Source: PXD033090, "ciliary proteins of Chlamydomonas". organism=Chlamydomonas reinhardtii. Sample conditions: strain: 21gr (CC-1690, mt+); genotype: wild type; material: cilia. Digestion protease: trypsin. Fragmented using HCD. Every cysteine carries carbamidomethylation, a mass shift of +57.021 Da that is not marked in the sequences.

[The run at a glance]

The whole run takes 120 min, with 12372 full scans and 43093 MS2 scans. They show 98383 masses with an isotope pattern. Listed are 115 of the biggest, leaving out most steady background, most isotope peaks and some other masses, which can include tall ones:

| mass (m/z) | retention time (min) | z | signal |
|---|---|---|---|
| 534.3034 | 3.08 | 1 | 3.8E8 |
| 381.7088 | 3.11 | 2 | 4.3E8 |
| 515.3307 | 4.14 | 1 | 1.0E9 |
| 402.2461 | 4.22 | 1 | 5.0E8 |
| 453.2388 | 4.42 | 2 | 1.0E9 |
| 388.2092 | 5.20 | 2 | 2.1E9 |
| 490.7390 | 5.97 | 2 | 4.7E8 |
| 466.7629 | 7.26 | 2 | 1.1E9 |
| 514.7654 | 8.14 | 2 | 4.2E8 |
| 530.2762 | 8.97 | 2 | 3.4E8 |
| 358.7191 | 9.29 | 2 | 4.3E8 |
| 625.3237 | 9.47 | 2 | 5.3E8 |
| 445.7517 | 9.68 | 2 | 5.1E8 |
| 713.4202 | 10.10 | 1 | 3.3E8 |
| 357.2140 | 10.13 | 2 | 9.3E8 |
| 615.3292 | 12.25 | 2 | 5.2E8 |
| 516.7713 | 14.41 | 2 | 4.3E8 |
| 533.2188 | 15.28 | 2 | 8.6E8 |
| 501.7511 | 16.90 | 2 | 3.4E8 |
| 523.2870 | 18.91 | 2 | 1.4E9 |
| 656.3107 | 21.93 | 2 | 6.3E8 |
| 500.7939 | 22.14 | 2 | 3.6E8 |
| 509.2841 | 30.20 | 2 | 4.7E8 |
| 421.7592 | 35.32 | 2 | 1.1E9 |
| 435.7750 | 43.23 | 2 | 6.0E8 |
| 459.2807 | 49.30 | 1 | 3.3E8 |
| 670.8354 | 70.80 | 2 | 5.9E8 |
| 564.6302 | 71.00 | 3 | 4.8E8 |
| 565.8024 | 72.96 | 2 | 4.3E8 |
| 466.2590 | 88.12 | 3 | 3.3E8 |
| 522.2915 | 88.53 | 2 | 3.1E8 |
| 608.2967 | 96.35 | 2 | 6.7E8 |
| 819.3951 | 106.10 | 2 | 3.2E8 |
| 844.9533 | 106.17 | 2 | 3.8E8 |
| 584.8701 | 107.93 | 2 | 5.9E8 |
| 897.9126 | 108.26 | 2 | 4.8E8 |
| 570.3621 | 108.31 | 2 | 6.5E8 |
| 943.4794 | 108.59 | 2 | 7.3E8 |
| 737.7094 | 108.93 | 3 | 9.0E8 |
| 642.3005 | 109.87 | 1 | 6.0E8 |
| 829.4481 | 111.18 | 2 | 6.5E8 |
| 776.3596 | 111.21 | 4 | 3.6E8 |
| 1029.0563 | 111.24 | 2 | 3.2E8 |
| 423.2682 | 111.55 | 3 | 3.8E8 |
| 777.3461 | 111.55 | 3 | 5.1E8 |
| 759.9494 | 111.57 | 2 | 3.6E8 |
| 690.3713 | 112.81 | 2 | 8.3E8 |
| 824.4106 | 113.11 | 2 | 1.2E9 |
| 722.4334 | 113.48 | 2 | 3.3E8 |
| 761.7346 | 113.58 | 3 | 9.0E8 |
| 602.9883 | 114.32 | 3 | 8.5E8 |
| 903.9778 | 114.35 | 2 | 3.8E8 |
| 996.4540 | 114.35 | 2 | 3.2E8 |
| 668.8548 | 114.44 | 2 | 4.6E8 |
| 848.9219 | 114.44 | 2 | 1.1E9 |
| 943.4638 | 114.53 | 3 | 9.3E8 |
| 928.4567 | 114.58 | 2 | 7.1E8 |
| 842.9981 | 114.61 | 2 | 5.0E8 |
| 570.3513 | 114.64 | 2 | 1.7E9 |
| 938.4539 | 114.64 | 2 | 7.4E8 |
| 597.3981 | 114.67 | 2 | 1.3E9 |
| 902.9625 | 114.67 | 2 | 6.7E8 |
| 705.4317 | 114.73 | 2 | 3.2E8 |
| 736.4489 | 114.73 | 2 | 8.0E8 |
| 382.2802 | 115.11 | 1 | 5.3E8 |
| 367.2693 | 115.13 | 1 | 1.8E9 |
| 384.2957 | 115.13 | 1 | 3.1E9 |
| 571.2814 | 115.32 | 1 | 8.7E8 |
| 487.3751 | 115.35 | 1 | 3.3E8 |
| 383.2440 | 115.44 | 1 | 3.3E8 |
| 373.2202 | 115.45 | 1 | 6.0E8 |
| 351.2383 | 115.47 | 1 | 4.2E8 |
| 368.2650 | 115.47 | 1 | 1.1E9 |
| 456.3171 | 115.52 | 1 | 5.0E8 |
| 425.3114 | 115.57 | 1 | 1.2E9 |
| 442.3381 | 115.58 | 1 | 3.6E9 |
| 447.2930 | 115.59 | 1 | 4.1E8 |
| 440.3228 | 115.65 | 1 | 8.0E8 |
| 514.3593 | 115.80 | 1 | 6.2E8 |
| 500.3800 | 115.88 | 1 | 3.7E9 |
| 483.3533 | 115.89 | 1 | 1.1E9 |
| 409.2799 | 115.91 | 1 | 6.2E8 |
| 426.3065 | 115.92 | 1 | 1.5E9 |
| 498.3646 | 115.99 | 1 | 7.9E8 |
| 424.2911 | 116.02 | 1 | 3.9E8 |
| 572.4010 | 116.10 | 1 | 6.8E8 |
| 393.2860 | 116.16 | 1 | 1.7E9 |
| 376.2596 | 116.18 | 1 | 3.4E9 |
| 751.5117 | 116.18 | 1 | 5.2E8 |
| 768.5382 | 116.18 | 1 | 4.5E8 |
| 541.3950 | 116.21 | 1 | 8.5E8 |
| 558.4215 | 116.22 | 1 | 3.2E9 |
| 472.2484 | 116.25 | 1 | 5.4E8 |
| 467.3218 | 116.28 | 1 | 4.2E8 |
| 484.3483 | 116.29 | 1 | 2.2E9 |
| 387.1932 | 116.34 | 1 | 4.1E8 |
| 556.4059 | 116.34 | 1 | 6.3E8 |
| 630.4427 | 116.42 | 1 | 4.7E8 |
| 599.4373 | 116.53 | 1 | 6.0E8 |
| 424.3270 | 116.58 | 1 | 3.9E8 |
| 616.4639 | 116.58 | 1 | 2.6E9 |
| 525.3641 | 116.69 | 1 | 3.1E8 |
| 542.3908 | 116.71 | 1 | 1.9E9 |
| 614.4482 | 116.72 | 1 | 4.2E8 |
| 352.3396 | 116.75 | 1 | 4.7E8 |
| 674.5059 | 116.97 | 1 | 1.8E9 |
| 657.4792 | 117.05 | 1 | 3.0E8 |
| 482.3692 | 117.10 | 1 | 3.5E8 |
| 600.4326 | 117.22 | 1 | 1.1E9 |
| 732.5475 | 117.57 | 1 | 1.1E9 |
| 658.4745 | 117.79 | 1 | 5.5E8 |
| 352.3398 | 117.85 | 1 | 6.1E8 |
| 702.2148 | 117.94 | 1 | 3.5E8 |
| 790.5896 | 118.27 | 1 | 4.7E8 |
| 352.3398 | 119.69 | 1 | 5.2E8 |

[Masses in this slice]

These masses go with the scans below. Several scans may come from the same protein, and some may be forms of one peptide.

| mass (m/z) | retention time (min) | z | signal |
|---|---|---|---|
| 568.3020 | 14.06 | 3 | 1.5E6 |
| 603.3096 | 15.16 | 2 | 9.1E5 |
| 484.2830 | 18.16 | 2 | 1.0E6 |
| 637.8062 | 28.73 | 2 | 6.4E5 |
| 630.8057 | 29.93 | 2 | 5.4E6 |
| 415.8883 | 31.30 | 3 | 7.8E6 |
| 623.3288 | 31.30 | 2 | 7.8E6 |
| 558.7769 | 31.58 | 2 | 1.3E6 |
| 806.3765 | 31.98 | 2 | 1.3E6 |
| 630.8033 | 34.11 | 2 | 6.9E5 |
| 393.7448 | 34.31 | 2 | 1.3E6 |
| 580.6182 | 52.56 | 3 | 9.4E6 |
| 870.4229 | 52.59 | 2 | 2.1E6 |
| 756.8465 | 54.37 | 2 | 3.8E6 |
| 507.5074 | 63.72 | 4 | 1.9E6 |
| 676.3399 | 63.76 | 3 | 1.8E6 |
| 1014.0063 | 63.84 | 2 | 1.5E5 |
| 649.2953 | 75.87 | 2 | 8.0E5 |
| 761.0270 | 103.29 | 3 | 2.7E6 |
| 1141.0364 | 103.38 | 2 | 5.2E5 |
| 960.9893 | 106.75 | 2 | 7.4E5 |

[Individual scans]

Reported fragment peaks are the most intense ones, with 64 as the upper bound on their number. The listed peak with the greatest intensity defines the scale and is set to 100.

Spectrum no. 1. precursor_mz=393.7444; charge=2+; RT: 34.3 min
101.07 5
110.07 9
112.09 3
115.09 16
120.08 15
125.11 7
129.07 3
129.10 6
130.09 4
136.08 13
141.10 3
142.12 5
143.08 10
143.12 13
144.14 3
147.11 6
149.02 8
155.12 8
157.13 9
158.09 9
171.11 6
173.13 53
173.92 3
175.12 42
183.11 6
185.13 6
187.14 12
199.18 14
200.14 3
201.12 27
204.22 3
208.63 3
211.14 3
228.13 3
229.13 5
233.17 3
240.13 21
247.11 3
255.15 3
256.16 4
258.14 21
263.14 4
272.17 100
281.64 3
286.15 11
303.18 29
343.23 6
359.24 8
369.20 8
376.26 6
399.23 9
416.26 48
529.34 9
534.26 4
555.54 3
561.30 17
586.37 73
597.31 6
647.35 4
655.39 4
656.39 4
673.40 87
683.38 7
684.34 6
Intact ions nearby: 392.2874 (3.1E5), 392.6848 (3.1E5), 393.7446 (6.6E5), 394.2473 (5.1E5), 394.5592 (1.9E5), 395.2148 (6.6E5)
Assignments:
175.12 y1
303.18 y3
416.26 y4
208.63 y4++
529.34 y5
586.37 y6
673.40 y7
201.12 b2
258.14 b3
158.09 y1-NH3
229.13 y2-NH3
286.15 y3-NH3
399.23 y4-NH3
655.39 y7-H2O
183.11 b2-H2O
240.13 b3-H2O
173.13 a2
101.07 GA-CO internal
129.07 GA internal
143.12 GL-CO internal
171.11 GL internal
112.09 imm. R-NH3
Leading candidate: LSGLLGAR (confidence 95%)
Source protein: Translin-associated factor X-interacting protein 1 N-terminal domain-containing protein (CHLRE_14g627650v5, A0A2K3CYI2)

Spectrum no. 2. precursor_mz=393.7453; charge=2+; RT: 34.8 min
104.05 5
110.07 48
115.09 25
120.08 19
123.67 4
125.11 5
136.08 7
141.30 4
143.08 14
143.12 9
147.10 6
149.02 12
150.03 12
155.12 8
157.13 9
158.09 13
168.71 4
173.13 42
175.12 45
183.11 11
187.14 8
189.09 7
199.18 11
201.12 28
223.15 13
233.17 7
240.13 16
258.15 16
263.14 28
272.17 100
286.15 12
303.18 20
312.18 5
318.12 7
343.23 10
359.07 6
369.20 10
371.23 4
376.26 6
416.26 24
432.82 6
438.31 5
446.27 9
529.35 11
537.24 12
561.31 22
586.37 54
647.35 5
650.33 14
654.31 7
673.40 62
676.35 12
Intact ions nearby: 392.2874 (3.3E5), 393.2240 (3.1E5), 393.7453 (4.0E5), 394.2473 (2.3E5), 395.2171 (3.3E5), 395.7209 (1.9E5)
The same precursor as scan 1. The peaks in common include that scan's b2, b3, y1, y3, y4, y5, y6 and y7.
Assignments:
175.12 y1
303.18 y3
416.26 y4
529.35 y5
586.37 y6
673.40 y7
201.12 b2
258.15 b3
371.23 b4
158.09 y1-NH3
286.15 y3-NH3
183.11 b2-H2O
240.13 b3-H2O
173.13 a2
343.23 a4
Leading candidate: LSGLLGAR (confidence 95%)
Source protein: Translin-associated factor X-interacting protein 1 N-terminal domain-containing protein (CHLRE_14g627650v5, A0A2K3CYI2)

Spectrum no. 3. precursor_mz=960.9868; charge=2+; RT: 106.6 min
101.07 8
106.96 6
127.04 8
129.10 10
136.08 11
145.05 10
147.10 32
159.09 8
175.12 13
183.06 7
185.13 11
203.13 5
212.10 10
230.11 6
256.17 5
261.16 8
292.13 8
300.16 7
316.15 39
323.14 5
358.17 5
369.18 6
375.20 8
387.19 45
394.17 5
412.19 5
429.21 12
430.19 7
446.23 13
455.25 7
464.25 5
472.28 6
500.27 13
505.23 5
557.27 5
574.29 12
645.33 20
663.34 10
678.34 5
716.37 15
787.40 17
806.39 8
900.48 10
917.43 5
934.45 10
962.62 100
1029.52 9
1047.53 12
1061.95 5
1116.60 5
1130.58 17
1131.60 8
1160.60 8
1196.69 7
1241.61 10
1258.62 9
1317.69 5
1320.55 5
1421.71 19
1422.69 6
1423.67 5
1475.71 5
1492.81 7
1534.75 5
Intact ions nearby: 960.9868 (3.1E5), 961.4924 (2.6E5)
Assignments:
261.16 y2
375.20 y3
446.23 y4
574.29 y5
645.33 y6
716.37 y7
787.40 y8
900.48 y9
1029.52 y10
1130.58 y11
1258.62 y12
1421.71 y13
316.15 b3
387.19 b4
500.27 b5
663.34 b6
129.10 y1-H2O
358.17 y3-NH3
429.21 y4-NH3
557.27 y5-NH3
1241.61 y12-NH3
369.18 b4-H2O
472.28 a5
185.13 LA internal
212.10 QT-H2O internal
230.11 QT internal
256.17 LAA internal
292.13 YQ internal
300.16 DLA internal
101.07 imm. Q
136.08 imm. Y
Leading candidate: SDLALYQTELAAAQANNK (confidence 99%)
Source protein: Translin-associated factor X-interacting protein 1 N-terminal domain-containing protein (CHLRE_14g627650v5, A0A2K3CYI2)

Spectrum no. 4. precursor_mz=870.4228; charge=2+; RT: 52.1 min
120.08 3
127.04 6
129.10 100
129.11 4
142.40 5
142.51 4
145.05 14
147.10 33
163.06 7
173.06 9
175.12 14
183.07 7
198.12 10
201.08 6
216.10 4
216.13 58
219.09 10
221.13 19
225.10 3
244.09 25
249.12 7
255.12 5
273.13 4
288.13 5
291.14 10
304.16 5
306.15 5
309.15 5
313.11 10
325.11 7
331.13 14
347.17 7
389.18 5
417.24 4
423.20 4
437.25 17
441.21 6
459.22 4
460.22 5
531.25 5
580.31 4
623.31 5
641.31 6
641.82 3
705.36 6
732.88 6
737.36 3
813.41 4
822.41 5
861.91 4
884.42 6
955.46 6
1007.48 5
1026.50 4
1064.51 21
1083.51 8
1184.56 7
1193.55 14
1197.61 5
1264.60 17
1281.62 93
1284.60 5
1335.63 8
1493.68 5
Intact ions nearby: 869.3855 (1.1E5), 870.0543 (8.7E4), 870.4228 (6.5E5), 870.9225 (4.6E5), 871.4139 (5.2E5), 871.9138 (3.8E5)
Assignments:
175.12 y1
437.25 y3
623.31 y5
737.36 y6
884.42 y7
955.46 y8
1026.50 y9
1083.51 y10
1184.56 y11
1281.62 y12
641.31 y12++
705.36 y13++
173.06 b2
244.09 b3
331.13 b4
459.22 b5
1264.60 y12-NH3
313.11 b4-H2O
441.21 b5-H2O
216.10 a3
861.91 precursor-NH3++
347.17 GAAF internal
120.08 imm. F
129.11 imm. R
Leading candidate: DGASKPTGAAFNADVYR (confidence 99%)
Source protein: Uncharacterized protein (CHLRE_08g367550v5, A0A2K3DGZ5)

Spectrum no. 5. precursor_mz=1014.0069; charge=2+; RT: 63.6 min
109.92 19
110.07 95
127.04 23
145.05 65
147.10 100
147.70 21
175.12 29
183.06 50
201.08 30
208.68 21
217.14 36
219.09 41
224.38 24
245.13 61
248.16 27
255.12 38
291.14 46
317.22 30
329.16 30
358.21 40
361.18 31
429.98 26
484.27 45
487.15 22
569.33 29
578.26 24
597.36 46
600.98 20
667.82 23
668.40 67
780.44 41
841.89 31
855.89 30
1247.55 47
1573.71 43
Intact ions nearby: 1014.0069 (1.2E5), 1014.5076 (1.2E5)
Assignments:
317.22 y3
780.44 y7
245.13 b2
358.21 b3
1247.55 b11
1573.71 b14
855.89 b15++
217.14 a2
110.07 imm. H
Leading candidate: MLIYGGDERPDTPQHIGK (confidence 90%)
Source protein: Uncharacterized protein (CHLRE_08g367550v5, A0A2K3DGZ5)

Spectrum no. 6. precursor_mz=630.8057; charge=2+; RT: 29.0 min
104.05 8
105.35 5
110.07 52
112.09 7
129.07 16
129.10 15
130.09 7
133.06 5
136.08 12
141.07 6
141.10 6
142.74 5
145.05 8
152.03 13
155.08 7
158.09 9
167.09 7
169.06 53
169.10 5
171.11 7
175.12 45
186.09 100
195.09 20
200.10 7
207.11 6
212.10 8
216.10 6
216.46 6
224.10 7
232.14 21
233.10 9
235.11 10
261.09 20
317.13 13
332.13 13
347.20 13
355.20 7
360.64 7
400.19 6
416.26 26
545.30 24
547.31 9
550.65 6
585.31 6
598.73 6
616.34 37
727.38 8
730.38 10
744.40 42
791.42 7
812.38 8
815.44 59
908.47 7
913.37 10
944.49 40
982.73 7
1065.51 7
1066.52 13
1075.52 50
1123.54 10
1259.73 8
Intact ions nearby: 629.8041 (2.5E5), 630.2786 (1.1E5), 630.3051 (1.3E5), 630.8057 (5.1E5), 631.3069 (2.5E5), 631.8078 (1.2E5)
Assignments:
175.12 y1
232.14 y2
416.26 y4
545.30 y5
616.34 y6
744.40 y7
815.44 y8
944.49 y9
1075.52 y10
186.09 b2
317.13 b3
727.38 y7-NH3
169.06 b2-NH3
158.09 a2
171.11 LG internal
200.10 AQ internal
233.10 ME-CO internal
261.09 ME internal
332.13 MEA internal
400.19 EAQA internal
104.05 imm. M
112.09 imm. R-NH3
Leading candidate: GQMEAQAEALGR (confidence 99%)
Source protein: Translin-associated factor X-interacting protein 1 N-terminal domain-containing protein (CHLRE_14g627650v5, A0A2K3CYI2)

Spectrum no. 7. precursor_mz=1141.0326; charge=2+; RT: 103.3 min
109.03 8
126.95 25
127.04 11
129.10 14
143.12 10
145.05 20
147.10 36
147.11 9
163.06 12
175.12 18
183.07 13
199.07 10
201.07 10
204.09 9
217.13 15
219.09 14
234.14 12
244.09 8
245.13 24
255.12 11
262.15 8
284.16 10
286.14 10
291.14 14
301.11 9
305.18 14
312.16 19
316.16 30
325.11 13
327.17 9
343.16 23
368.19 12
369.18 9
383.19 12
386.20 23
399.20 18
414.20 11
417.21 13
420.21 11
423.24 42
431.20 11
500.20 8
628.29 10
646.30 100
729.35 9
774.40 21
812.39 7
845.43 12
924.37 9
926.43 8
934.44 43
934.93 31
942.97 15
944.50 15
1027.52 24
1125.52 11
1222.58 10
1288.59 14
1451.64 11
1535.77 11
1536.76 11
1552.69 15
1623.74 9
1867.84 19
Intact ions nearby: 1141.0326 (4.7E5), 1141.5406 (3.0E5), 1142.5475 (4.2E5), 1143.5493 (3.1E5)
Assignments:
147.11 y1
234.14 y2
305.18 y3
420.21 y4
646.30 y6
774.40 y7
845.43 y8
944.50 y9
1288.59 y12
1451.64 y13
1552.69 y14
1623.74 y15
812.39 y15++
1867.84 y17
934.44 y17++
286.14 b3
343.16 b4
414.20 b5
729.35 b8
129.10 y1-H2O
628.29 y6-H2O
386.20 a5
316.16 APF internal
417.21 PFAT internal
500.20 PEDAS internal
Leading candidate: DGLGAPFATYNDDVAKPEDASK (confidence 99%)
Source protein: Uncharacterized protein (CHLRE_08g367550v5, A0A2K3DGZ5)

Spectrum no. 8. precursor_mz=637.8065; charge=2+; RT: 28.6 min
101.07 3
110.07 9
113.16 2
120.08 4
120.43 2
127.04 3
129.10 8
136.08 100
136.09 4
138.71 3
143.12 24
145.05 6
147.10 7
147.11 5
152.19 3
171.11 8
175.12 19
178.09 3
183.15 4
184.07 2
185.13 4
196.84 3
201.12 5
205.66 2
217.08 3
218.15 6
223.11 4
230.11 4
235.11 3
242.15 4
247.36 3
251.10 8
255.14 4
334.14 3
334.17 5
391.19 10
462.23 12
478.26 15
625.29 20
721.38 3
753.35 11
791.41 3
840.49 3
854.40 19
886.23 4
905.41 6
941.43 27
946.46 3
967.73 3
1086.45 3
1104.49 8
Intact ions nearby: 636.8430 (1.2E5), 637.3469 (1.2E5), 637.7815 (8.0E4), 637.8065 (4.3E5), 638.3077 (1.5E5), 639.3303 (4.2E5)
Assignments:
175.12 y1
391.19 y3
462.23 y4
625.29 y5
753.35 y6
854.40 y7
941.43 y8
1104.49 y9
171.11 b2
334.17 b3
143.12 a2
217.08 SE internal
223.11 YS-CO internal
230.11 TQ internal
235.11 YA internal
251.10 YS internal
101.07 imm. Q
136.08 imm. Y
Leading candidate: GLYSTQYASER (confidence 99%)
Source protein: Translin-associated factor X-interacting protein 1 N-terminal domain-containing protein (CHLRE_14g627650v5, A0A2K3CYI2)

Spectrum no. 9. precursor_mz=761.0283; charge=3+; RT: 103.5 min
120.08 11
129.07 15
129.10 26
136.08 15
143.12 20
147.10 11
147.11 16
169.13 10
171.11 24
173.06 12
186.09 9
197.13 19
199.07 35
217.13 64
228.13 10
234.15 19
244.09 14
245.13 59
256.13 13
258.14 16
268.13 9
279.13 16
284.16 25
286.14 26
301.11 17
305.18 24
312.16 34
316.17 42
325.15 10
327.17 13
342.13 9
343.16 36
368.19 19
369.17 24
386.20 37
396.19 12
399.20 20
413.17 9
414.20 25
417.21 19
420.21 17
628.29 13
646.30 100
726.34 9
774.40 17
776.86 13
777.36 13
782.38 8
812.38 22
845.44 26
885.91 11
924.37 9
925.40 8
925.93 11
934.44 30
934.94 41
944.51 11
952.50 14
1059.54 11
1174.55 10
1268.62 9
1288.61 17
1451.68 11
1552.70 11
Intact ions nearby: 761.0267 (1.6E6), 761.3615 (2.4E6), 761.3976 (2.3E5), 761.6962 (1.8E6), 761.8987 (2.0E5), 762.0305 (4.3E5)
The same neutral mass as scan 7, in a different charge state and at about the same time. Shared peaks include scan 7's y4, y6, y7, y8, y9, y12, y15++ and y17++.
Assignments:
147.11 y1
234.15 y2
305.18 y3
420.21 y4
646.30 y6
774.40 y7
845.44 y8
944.51 y9
1059.54 y10
1174.55 y11
1288.61 y12
1451.68 y13
726.34 y13++
776.86 y14++
812.38 y15++
885.91 y16++
934.44 y17++
173.06 b2
286.14 b3
343.16 b4
414.20 b5
129.10 y1-H2O
628.29 y6-H2O
925.93 y17-NH3++
268.13 b3-H2O
325.15 b4-H2O
396.19 b5-H2O
258.14 a3
386.20 a5
129.07 GA internal
143.12 GL-CO internal
171.11 GL internal
217.13 PF-CO internal
228.13 GLG internal
245.13 PF internal
316.17 APF internal
342.13 PED internal
413.17 PEDA internal
417.21 PFAT internal
120.08 imm. F
136.08 imm. Y
777.36 y14++ iso1
934.94 y17++ iso1
Leading candidate: DGLGAPFATYNDDVAKPEDASK (confidence 99%)
Source protein: Uncharacterized protein (CHLRE_08g367550v5, A0A2K3DGZ5)

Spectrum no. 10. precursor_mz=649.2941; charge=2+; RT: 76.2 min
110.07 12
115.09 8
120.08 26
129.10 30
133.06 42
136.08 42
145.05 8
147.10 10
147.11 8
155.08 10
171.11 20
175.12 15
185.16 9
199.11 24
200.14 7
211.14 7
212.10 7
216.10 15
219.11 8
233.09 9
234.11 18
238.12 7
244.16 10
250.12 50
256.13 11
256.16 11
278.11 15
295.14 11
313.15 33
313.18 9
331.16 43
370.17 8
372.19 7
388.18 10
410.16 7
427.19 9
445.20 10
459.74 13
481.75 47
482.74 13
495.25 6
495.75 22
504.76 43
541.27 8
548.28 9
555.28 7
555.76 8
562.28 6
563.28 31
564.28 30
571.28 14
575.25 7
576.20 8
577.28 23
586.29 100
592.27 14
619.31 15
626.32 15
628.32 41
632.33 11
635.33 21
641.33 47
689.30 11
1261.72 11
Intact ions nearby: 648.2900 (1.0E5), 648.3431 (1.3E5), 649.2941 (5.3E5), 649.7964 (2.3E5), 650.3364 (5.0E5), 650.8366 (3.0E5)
Assignments:
133.06 y1
234.11 y2
331.16 y3
388.18 y4
445.20 y5
592.27 y6
278.11 b2
216.10 y2-H2O
313.15 y3-H2O
370.17 y4-H2O
427.19 y5-H2O
575.25 y6-NH3
576.20 b6-NH3
250.12 a2
212.10 GGP internal
238.12 GPT-H2O internal
256.13 GPT internal
372.19 GSNI internal
120.08 imm. F
136.08 imm. Y
Leading candidate: NYGGSNIFGGPTN (confidence 99%)
Source protein: Uncharacterized protein (CHLRE_08g367550v5, A0A2K3DGZ5)

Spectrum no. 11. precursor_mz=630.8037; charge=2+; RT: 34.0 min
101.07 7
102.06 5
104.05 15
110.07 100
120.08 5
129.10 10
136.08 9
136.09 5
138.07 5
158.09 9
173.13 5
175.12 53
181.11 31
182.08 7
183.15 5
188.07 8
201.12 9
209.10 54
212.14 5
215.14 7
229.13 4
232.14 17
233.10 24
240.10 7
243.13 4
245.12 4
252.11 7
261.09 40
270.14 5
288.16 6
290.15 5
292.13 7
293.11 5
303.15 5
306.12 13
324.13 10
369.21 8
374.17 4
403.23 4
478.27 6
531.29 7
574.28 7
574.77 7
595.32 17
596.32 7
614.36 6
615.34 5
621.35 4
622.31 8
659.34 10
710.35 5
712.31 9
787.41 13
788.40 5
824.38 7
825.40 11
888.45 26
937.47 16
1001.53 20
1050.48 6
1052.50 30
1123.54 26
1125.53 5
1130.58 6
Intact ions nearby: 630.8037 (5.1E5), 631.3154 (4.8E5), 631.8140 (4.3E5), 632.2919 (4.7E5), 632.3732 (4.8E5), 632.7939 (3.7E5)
Assignments:
175.12 y1
595.32 y5
710.35 y6
824.38 y7
937.47 y8
1052.50 y9
1123.54 y10
209.10 b2
324.13 b3
158.09 y1-NH3
245.12 y2-NH3
306.12 b3-H2O
181.11 a2
110.07 imm. H
120.08 imm. F
Leading candidate: HADLNDFSVSR (confidence 99%)
Source protein: Translin-associated factor X-interacting protein 1 N-terminal domain-containing protein (CHLRE_14g627650v5, A0A2K3CYI2)

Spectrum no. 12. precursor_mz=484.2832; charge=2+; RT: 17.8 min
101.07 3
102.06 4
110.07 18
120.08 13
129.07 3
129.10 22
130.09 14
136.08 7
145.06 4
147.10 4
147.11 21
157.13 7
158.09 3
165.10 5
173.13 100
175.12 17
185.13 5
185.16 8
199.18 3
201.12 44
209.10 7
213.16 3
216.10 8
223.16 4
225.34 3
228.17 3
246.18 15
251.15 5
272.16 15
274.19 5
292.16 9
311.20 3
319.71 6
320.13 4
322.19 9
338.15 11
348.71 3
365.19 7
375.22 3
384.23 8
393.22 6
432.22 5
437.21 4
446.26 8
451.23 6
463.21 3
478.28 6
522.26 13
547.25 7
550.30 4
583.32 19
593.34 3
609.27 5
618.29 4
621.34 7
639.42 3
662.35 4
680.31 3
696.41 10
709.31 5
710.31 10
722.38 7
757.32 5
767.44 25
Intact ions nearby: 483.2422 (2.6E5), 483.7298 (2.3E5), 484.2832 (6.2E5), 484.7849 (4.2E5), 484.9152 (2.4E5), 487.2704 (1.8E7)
Assignments:
147.11 y1
246.18 y2
375.22 y3
446.26 y4
583.32 y5
292.16 y5++
696.41 y6
348.71 y6++
767.44 y7
384.23 y7++
201.12 b2
272.16 b3
593.34 b6
722.38 b7
129.10 y1-H2O
130.09 y1-NH3
228.17 y2-H2O
173.13 a2
157.13 LA-CO internal
185.13 LA internal
209.10 HA internal
223.16 LH-CO internal
251.15 LH internal
320.13 HAE-H2O internal
322.19 ALH internal
338.15 HAE internal
393.22 ALHA internal
437.21 HAEV internal
451.23 LHAE internal
102.06 imm. E
110.07 imm. H
Leading candidate: SLALHAEVK (confidence 99%)
Source protein: Translin-associated factor X-interacting protein 1 N-terminal domain-containing protein (CHLRE_14g627650v5, A0A2K3CYI2)

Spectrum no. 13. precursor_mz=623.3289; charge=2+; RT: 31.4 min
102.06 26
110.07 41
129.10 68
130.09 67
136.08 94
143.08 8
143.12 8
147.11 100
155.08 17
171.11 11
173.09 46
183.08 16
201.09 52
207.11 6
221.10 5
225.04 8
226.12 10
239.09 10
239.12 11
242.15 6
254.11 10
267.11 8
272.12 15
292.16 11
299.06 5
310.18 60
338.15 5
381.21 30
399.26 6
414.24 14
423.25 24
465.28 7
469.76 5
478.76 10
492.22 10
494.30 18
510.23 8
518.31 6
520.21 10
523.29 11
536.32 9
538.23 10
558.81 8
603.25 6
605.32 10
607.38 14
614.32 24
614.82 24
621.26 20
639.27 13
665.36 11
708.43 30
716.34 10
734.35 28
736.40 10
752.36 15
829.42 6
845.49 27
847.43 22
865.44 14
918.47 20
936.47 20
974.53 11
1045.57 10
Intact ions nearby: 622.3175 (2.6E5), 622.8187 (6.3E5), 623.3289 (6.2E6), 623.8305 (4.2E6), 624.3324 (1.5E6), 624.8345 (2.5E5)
Assignments:
147.11 y1
310.18 y2
381.21 y3
494.30 y4
607.38 y5
708.43 y6
845.49 y7
423.25 y7++
974.53 y8
1045.57 y9
523.29 y9++
558.81 y10++
201.09 b2
272.12 b3
538.23 b5
639.27 b6
752.36 b7
865.44 b8
936.47 b9
129.10 y1-H2O
130.09 y1-NH3
292.16 y2-H2O
414.24 y7-H2O++
478.76 y8-H2O++
183.08 b2-H2O
254.11 b3-H2O
520.21 b5-H2O
621.26 b6-H2O
734.35 b7-H2O
847.43 b8-H2O
918.47 b9-H2O
102.06 a1
173.09 a2
510.23 a5
614.32 precursor-H2O++
143.08 AA internal
221.10 HT-H2O internal
239.12 HT internal
267.11 EH internal
338.15 AEH internal
399.26 TLLA internal
465.28 HTLL internal
110.07 imm. H
136.08 imm. Y
614.82 precursor-H2O++ iso1
Leading candidate: EAAEHTLLAYK (confidence 99%)
Source protein: 14-3-3-like protein (P52908)

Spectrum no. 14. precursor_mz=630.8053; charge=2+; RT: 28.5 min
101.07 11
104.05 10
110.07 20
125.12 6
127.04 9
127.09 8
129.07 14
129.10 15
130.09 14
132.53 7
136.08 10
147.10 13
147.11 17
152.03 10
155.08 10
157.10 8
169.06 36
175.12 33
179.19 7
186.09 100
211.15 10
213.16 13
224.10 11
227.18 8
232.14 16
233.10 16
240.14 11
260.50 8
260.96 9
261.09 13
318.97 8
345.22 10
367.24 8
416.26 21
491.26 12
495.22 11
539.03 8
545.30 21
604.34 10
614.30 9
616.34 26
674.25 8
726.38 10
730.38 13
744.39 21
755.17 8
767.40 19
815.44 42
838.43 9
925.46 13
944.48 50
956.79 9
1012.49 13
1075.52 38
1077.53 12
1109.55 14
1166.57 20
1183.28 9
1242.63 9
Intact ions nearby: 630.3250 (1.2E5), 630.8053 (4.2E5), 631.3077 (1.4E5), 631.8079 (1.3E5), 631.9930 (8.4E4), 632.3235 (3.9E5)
The same precursor as scan 6. The peaks in common include that scan's y2, y4, y5, y6, y7, y8, y9 and y10.
Assignments:
175.12 y1
232.14 y2
345.22 y3
416.26 y4
545.30 y5
616.34 y6
744.39 y7
815.44 y8
944.48 y9
1075.52 y10
186.09 b2
726.38 y7-H2O
169.06 b2-NH3
233.10 ME-CO internal
261.09 ME internal
101.07 imm. Q
104.05 imm. M
Leading candidate: GQMEAQAEALGR (confidence 99%)
Source protein: Translin-associated factor X-interacting protein 1 N-terminal domain-containing protein (CHLRE_14g627650v5, A0A2K3CYI2)

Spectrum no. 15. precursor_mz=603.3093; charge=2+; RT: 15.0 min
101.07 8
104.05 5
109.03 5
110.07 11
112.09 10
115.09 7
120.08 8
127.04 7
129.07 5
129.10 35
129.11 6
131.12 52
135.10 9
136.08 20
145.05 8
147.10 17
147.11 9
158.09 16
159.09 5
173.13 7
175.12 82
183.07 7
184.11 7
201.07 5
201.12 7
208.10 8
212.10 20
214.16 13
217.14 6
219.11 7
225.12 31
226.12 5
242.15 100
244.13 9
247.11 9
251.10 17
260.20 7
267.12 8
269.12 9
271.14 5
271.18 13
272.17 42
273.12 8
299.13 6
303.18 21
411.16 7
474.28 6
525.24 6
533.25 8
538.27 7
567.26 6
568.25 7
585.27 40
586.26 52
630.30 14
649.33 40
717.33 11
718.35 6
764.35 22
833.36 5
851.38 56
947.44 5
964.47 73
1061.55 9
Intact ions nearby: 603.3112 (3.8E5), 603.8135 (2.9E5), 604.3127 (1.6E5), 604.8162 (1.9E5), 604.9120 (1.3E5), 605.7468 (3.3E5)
Assignments:
175.12 y1
649.33 y6
764.35 y7
851.38 y8
964.47 y9
242.15 b2
158.09 y1-NH3
947.44 y9-NH3
225.12 b2-NH3
214.16 a2
173.13 LS-CO internal
201.12 LS internal
101.07 imm. Q
112.09 imm. R-NH3
Leading candidate: LQLSDGSTQTR (confidence 99%)
Source protein: C-type lectin domain-containing protein (CHLRE_12g552300v5, A0A2K3D619)

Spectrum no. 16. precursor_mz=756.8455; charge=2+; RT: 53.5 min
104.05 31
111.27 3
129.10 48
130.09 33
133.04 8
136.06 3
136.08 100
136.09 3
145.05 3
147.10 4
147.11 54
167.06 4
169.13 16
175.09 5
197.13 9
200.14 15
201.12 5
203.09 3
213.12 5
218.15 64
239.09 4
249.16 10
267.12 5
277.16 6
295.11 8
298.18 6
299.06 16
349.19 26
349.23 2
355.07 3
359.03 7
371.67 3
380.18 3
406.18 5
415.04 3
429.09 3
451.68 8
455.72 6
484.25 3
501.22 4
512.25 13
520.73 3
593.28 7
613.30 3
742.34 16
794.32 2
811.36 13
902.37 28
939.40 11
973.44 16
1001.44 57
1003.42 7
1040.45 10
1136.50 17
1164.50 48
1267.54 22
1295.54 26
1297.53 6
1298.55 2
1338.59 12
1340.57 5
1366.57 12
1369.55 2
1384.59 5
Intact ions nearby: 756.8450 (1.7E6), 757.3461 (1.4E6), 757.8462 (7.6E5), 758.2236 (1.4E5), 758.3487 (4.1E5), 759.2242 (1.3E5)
Assignments:
147.11 y1
218.15 y2
349.19 y3
512.25 y4
593.28 y9++
213.12 b2
484.25 b4
613.30 b5
742.34 b6
371.67 b6++
902.37 b7
451.68 b7++
1001.44 b8
501.22 b8++
1164.50 b9
1295.54 b10
1366.57 b11
129.10 y1-H2O
130.09 y1-NH3
200.14 y2-H2O
201.12 y2-NH3
973.44 a8
1136.50 a9
1267.54 a10
1338.59 a11
175.09 MA-CO internal
203.09 MA internal
267.12 YM-CO internal
295.11 YM internal
104.05 imm. M
133.04 imm. C(cam)
136.08 imm. Y
Leading candidate: (+42.01)-AVDREECVYMAK (confidence 99%)
Source protein: 14-3-3-like protein (P52908)

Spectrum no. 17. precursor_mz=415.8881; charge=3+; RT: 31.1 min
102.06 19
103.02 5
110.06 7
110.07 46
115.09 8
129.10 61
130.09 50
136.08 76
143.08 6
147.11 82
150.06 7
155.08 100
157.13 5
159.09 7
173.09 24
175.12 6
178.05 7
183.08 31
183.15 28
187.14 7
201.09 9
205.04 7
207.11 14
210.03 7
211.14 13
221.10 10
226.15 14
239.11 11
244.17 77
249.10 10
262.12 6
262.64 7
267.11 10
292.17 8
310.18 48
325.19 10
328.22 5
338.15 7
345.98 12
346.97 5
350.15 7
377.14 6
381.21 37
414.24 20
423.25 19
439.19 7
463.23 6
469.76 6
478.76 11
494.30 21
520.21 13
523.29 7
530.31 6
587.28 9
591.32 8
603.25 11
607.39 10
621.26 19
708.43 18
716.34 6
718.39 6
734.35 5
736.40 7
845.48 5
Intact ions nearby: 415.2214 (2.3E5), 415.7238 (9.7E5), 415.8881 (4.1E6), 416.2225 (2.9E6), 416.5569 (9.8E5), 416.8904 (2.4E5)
Same neutral mass as scan 13, in a different charge state and at about the same time. The peaks in common include that scan's y2, y3, y4, y5, y6, y7, y7++ and y9++.
Assignments:
147.11 y1
310.18 y2
381.21 y3
494.30 y4
607.39 y5
708.43 y6
845.48 y7
423.25 y7++
523.29 y9++
201.09 b2
129.10 y1-H2O
130.09 y1-NH3
292.17 y2-H2O
414.24 y7-H2O++
478.76 y8-H2O++
183.08 b2-H2O
520.21 b5-H2O
621.26 b6-H2O
734.35 b7-H2O
102.06 a1
173.09 a2
115.09 AA-CO internal
143.08 AA internal
221.10 HT-H2O internal
239.11 HT internal
249.10 EH-H2O internal
267.11 EH internal
328.22 TLL internal
338.15 AEH internal
439.19 AEHT internal
110.07 imm. H
136.08 imm. Y
Leading candidate: EAAEHTLLAYK (confidence 99%)
Source protein: 14-3-3-like protein (P52908)

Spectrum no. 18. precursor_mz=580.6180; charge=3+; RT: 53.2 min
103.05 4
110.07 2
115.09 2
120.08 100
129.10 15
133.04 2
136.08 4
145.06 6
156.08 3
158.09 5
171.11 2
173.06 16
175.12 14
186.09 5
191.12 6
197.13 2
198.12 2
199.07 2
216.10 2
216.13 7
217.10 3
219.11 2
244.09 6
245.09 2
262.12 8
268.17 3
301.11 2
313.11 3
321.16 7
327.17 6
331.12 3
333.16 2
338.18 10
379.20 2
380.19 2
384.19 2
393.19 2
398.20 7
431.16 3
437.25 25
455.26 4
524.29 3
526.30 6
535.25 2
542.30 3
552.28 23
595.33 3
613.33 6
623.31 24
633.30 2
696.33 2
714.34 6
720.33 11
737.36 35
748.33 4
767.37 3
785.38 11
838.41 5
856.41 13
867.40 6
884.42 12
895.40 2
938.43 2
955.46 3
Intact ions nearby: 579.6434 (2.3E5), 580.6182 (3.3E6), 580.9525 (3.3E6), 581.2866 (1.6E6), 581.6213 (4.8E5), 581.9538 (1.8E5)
The same neutral mass as scan 4, in a different charge state. Recurring here: scan 4's b3, b4, y1, y3, y5, y6, y7 and y8.
Assignments:
175.12 y1
338.18 y2
437.25 y3
552.28 y4
623.31 y5
737.36 y6
884.42 y7
955.46 y8
173.06 b2
244.09 b3
331.12 b4
714.34 b8
785.38 b9
393.19 b9++
856.41 b10
158.09 y1-NH3
321.16 y2-NH3
535.25 y4-NH3
720.33 y6-NH3
867.40 y7-NH3
938.43 y8-NH3
313.11 b4-H2O
696.33 b8-H2O
767.37 b9-H2O
384.19 b9-H2O++
838.41 b10-H2O
145.06 a2
216.10 a3
186.09 NA internal
191.12 AF-CO internal
198.12 SK-H2O internal
216.13 SK internal
219.11 AF internal
262.12 FN internal
301.11 NAD internal
327.17 PTGA internal
333.16 AFN internal
398.20 PTGAA internal
120.08 imm. F
136.08 imm. Y
Leading candidate: DGASKPTGAAFNADVYR (confidence 99%)
Source protein: Uncharacterized protein (CHLRE_08g367550v5, A0A2K3DGZ5)

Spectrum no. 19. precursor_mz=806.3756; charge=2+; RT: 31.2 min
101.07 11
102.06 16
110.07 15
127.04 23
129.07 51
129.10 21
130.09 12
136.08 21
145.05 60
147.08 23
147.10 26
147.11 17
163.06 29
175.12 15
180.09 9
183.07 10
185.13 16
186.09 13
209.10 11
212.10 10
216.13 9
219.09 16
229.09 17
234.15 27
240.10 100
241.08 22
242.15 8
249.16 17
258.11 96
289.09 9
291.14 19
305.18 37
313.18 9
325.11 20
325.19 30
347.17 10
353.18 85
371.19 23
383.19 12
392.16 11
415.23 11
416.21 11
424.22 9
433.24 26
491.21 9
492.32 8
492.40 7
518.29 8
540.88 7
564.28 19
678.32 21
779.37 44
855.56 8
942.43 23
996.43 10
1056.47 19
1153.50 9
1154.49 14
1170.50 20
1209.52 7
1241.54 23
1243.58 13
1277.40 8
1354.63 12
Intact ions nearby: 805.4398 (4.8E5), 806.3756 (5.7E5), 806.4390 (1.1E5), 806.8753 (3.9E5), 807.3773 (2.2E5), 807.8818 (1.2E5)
Assignments:
147.11 y1
234.15 y2
305.18 y3
433.24 y4
564.28 y5
678.32 y6
779.37 y7
942.43 y8
1056.47 y9
1170.50 y10
1241.54 y11
1354.63 y12
258.11 b2
371.19 b3
129.10 y1-H2O
130.09 y1-NH3
216.13 y2-H2O
415.23 y4-H2O
416.21 y4-NH3
1153.50 y10-NH3
240.10 b2-H2O
241.08 b2-NH3
353.18 b3-H2O
424.22 b4-H2O
102.06 a1
185.13 LA internal
186.09 AN internal
229.09 NN internal
242.15 QL internal
313.18 QLA internal
392.16 NNY internal
101.07 imm. Q
136.08 imm. Y
Leading candidate: EQLANNYTNMQASK (confidence 99%)
Source protein: Uncharacterized protein (CHLRE_08g367550v5, A0A2K3DGZ5)

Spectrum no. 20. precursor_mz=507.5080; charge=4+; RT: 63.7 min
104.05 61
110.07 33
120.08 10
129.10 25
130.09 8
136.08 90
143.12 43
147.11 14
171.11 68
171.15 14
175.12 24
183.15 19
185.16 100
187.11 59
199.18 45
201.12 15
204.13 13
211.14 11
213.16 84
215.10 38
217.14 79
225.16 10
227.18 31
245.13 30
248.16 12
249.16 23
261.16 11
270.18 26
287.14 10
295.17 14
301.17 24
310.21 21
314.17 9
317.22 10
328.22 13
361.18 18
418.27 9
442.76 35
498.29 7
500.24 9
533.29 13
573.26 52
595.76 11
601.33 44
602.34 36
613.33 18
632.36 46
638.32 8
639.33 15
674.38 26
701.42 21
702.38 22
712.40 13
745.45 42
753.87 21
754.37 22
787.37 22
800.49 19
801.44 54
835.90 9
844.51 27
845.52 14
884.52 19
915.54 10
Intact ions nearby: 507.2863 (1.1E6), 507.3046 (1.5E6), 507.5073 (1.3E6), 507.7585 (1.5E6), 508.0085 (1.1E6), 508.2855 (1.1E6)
Assignments:
147.11 y1
204.13 y2
317.22 y3
639.33 y11++
753.87 y14++
245.13 b2
787.37 b14++
129.10 y1-H2O
130.09 y1-NH3
187.11 y2-NH3
217.14 a2
104.05 imm. M
110.07 imm. H
136.08 imm. Y
754.37 y14++ iso1
Leading candidate: MLIYGGDERPDTPQHIGK (confidence 90%)
Source protein: Uncharacterized protein (CHLRE_08g367550v5, A0A2K3DGZ5)
Apparently also in the isolation window: VAVIVDAVTK, 2+, precursor 507.82. Ions: b2 171.11, y2 248.16, b3 270.18, y4 418.27, y5 533.29, y6 632.36, y7 745.45, y8 844.51, y9 915.54

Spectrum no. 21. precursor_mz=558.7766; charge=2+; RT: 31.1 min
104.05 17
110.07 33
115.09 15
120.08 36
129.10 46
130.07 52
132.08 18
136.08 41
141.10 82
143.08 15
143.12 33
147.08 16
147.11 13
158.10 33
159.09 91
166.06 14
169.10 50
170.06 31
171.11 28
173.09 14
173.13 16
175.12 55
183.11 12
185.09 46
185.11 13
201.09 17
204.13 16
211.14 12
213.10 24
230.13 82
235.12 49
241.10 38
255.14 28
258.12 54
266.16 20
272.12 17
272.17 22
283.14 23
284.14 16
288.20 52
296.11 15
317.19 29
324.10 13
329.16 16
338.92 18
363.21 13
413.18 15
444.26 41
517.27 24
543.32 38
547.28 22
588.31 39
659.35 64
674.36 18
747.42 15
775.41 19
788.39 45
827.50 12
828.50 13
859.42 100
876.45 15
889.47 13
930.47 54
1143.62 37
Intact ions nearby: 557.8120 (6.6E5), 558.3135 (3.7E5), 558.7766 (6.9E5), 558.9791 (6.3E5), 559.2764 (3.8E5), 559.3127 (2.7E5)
Assignments:
175.12 y1
317.19 y3
517.27 y5
588.31 y6
659.35 y7
788.39 y8
859.42 y9
930.47 y10
258.12 b2
329.16 b3
230.13 a2
272.12 AAE internal
159.09 imm. W
Leading candidate: WAAEAAAEAAR (confidence 99%)
Source protein: Globin (CHLRE_16g662750v5, A0A2K3CTN8)

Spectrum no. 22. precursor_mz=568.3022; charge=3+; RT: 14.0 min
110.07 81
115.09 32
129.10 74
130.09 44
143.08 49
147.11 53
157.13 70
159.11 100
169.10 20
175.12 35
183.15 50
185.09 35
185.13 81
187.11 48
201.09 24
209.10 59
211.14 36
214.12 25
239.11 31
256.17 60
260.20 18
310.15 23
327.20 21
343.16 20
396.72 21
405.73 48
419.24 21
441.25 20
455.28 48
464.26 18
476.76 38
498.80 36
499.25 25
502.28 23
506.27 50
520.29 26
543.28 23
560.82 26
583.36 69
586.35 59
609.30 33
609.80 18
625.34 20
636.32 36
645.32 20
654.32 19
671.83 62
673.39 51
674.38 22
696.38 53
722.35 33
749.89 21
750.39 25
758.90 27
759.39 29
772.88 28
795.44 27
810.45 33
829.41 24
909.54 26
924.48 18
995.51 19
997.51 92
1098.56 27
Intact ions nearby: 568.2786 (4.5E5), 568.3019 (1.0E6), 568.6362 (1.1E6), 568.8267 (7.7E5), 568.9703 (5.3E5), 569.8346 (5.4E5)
Assignments:
147.11 y1
829.41 y7
997.51 y9
499.25 y9++
1098.56 y10
758.90 y14++
506.27 y14+++
187.11 b2
129.10 y1-H2O
130.09 y1-NH3
625.34 y5-H2O
609.30 y11-H2O++
609.80 y11-NH3++
645.32 y12-NH3++
749.89 y14-H2O++
750.39 y14-NH3++
169.10 b2-H2O
159.11 a2
256.17 a3
310.15 AHT internal
419.24 PLAH internal
520.29 PLAHT internal
110.07 imm. H
Leading candidate: VSPLAHTPAGEERPNK (confidence 90%)
Source protein: Translin-associated factor X-interacting protein 1 N-terminal domain-containing protein (CHLRE_14g627650v5, A0A2K3CYI2)
Apparently also in the isolation window: ALAAHSPAGTLK, 2+, precursor 568.83. Ions: b2 185.13, y2 260.20, b4 327.20, b5 464.26, y6 586.35, y8 810.45

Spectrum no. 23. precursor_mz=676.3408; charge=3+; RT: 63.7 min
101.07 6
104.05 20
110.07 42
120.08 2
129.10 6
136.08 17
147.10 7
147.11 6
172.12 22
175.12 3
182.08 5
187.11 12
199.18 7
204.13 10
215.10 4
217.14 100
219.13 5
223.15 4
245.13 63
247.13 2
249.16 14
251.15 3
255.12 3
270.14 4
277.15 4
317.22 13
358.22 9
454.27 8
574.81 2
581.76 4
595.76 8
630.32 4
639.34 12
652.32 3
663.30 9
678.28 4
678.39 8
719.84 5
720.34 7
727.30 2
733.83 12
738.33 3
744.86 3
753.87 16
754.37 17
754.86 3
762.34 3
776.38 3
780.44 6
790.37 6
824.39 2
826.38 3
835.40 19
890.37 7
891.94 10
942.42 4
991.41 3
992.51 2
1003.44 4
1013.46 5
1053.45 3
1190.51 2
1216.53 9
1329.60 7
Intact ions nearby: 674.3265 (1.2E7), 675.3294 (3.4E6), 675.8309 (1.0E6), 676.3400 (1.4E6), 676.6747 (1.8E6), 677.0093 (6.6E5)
Same neutral mass as scan 5, at another charge and at about the same time. The peaks in common include that scan's b2, b3, y3 and y7.
Assignments:
147.11 y1
204.13 y2
317.22 y3
454.27 y4
780.44 y7
992.51 y9
574.81 y10++
639.34 y11++
753.87 y14++
835.40 y15++
891.94 y16++
245.13 b2
358.22 b3
129.10 y1-H2O
187.11 y2-NH3
744.86 y14-H2O++
217.14 a2
223.15 HI-CO internal
249.16 IY-CO internal
251.15 HI internal
277.15 IY internal
101.07 imm. Q
104.05 imm. M
110.07 imm. H
136.08 imm. Y
754.37 y14++ iso1
Leading candidate: MLIYGGDERPDTPQHIGK (confidence 99%)
Source protein: Uncharacterized protein (CHLRE_08g367550v5, A0A2K3DGZ5)

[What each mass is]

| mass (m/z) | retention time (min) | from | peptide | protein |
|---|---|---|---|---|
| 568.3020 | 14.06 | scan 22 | VSPLAHTPAGEERPNK | Translin-associated factor X-interacting protein 1 N-terminal domain-containing protein (A0A2K3CYI2) |
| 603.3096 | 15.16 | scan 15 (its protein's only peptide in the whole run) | LQLSDGSTQTR | C-type lectin domain-containing protein (A0A2K3D619) (rests on one peptide) |
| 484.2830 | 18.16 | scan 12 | SLALHAEVK | Translin-associated factor X-interacting protein 1 N-terminal domain-containing protein (A0A2K3CYI2) |
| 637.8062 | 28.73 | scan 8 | GLYSTQYASER | Translin-associated factor X-interacting protein 1 N-terminal domain-containing protein (A0A2K3CYI2) |
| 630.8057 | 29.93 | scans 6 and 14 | GQMEAQAEALGR | Translin-associated factor X-interacting protein 1 N-terminal domain-containing protein (A0A2K3CYI2) |
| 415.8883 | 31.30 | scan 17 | EAAEHTLLAYK | 14-3-3-like protein (P52908) |
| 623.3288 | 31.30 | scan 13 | EAAEHTLLAYK | 14-3-3-like protein (P52908) |
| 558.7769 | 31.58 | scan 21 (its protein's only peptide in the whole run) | WAAEAAAEAAR | Globin (A0A2K3CTN8) (rests on one peptide) |
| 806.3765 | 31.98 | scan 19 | EQLANNYTNMQASK | Uncharacterized protein (A0A2K3DGZ5) |
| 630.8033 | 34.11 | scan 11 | HADLNDFSVSR | Translin-associated factor X-interacting protein 1 N-terminal domain-containing protein (A0A2K3CYI2) |
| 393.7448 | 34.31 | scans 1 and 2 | LSGLLGAR | Translin-associated factor X-interacting protein 1 N-terminal domain-containing protein (A0A2K3CYI2) |
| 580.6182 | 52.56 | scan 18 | DGASKPTGAAFNADVYR | Uncharacterized protein (A0A2K3DGZ5) |
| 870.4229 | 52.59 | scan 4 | DGASKPTGAAFNADVYR | Uncharacterized protein (A0A2K3DGZ5) |
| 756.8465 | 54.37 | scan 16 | (+42.01)-AVDREECVYMAK | 14-3-3-like protein (P52908) |
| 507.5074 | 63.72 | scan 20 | MLIYGGDERPDTPQHIGK | Uncharacterized protein (A0A2K3DGZ5) |
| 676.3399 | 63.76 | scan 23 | MLIYGGDERPDTPQHIGK | Uncharacterized protein (A0A2K3DGZ5) |
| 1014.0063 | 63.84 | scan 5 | MLIYGGDERPDTPQHIGK | Uncharacterized protein (A0A2K3DGZ5) |
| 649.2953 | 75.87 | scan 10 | NYGGSNIFGGPTN | Uncharacterized protein (A0A2K3DGZ5) |
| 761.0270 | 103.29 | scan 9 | DGLGAPFATYNDDVAKPEDASK | Uncharacterized protein (A0A2K3DGZ5) |
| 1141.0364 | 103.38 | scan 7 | DGLGAPFATYNDDVAKPEDASK | Uncharacterized protein (A0A2K3DGZ5) |
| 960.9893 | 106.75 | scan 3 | SDLALYQTELAAAQANNK | Translin-associated factor X-interacting protein 1 N-terminal domain-containing protein (A0A2K3CYI2) |

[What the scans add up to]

- Scans 1, 2, 3, 6, 8, 11, 12, 14 and 22: 7 peptides of Translin-associated factor X-interacting protein 1 N-terminal domain-containing protein (CHLRE_14g627650v5, A0A2K3CYI2). These scans cover residues 77-85, 96-111, 145-155, 188-199, 274-284, 320-337 and 787-794 of its 889 residues.
- Scans 4, 5, 7, 9, 10, 18, 19, 20 and 23: 5 peptides of Uncharacterized protein (CHLRE_08g367550v5, A0A2K3DGZ5). These scans cover residues 27-44, 51-72, 82-112 and 115-127 of its 127 residues.
- Scans 13, 16 and 17: 2 peptides of 14-3-3-like protein (P52908). These scans cover residues 2-13 and 146-156 of its 259 residues.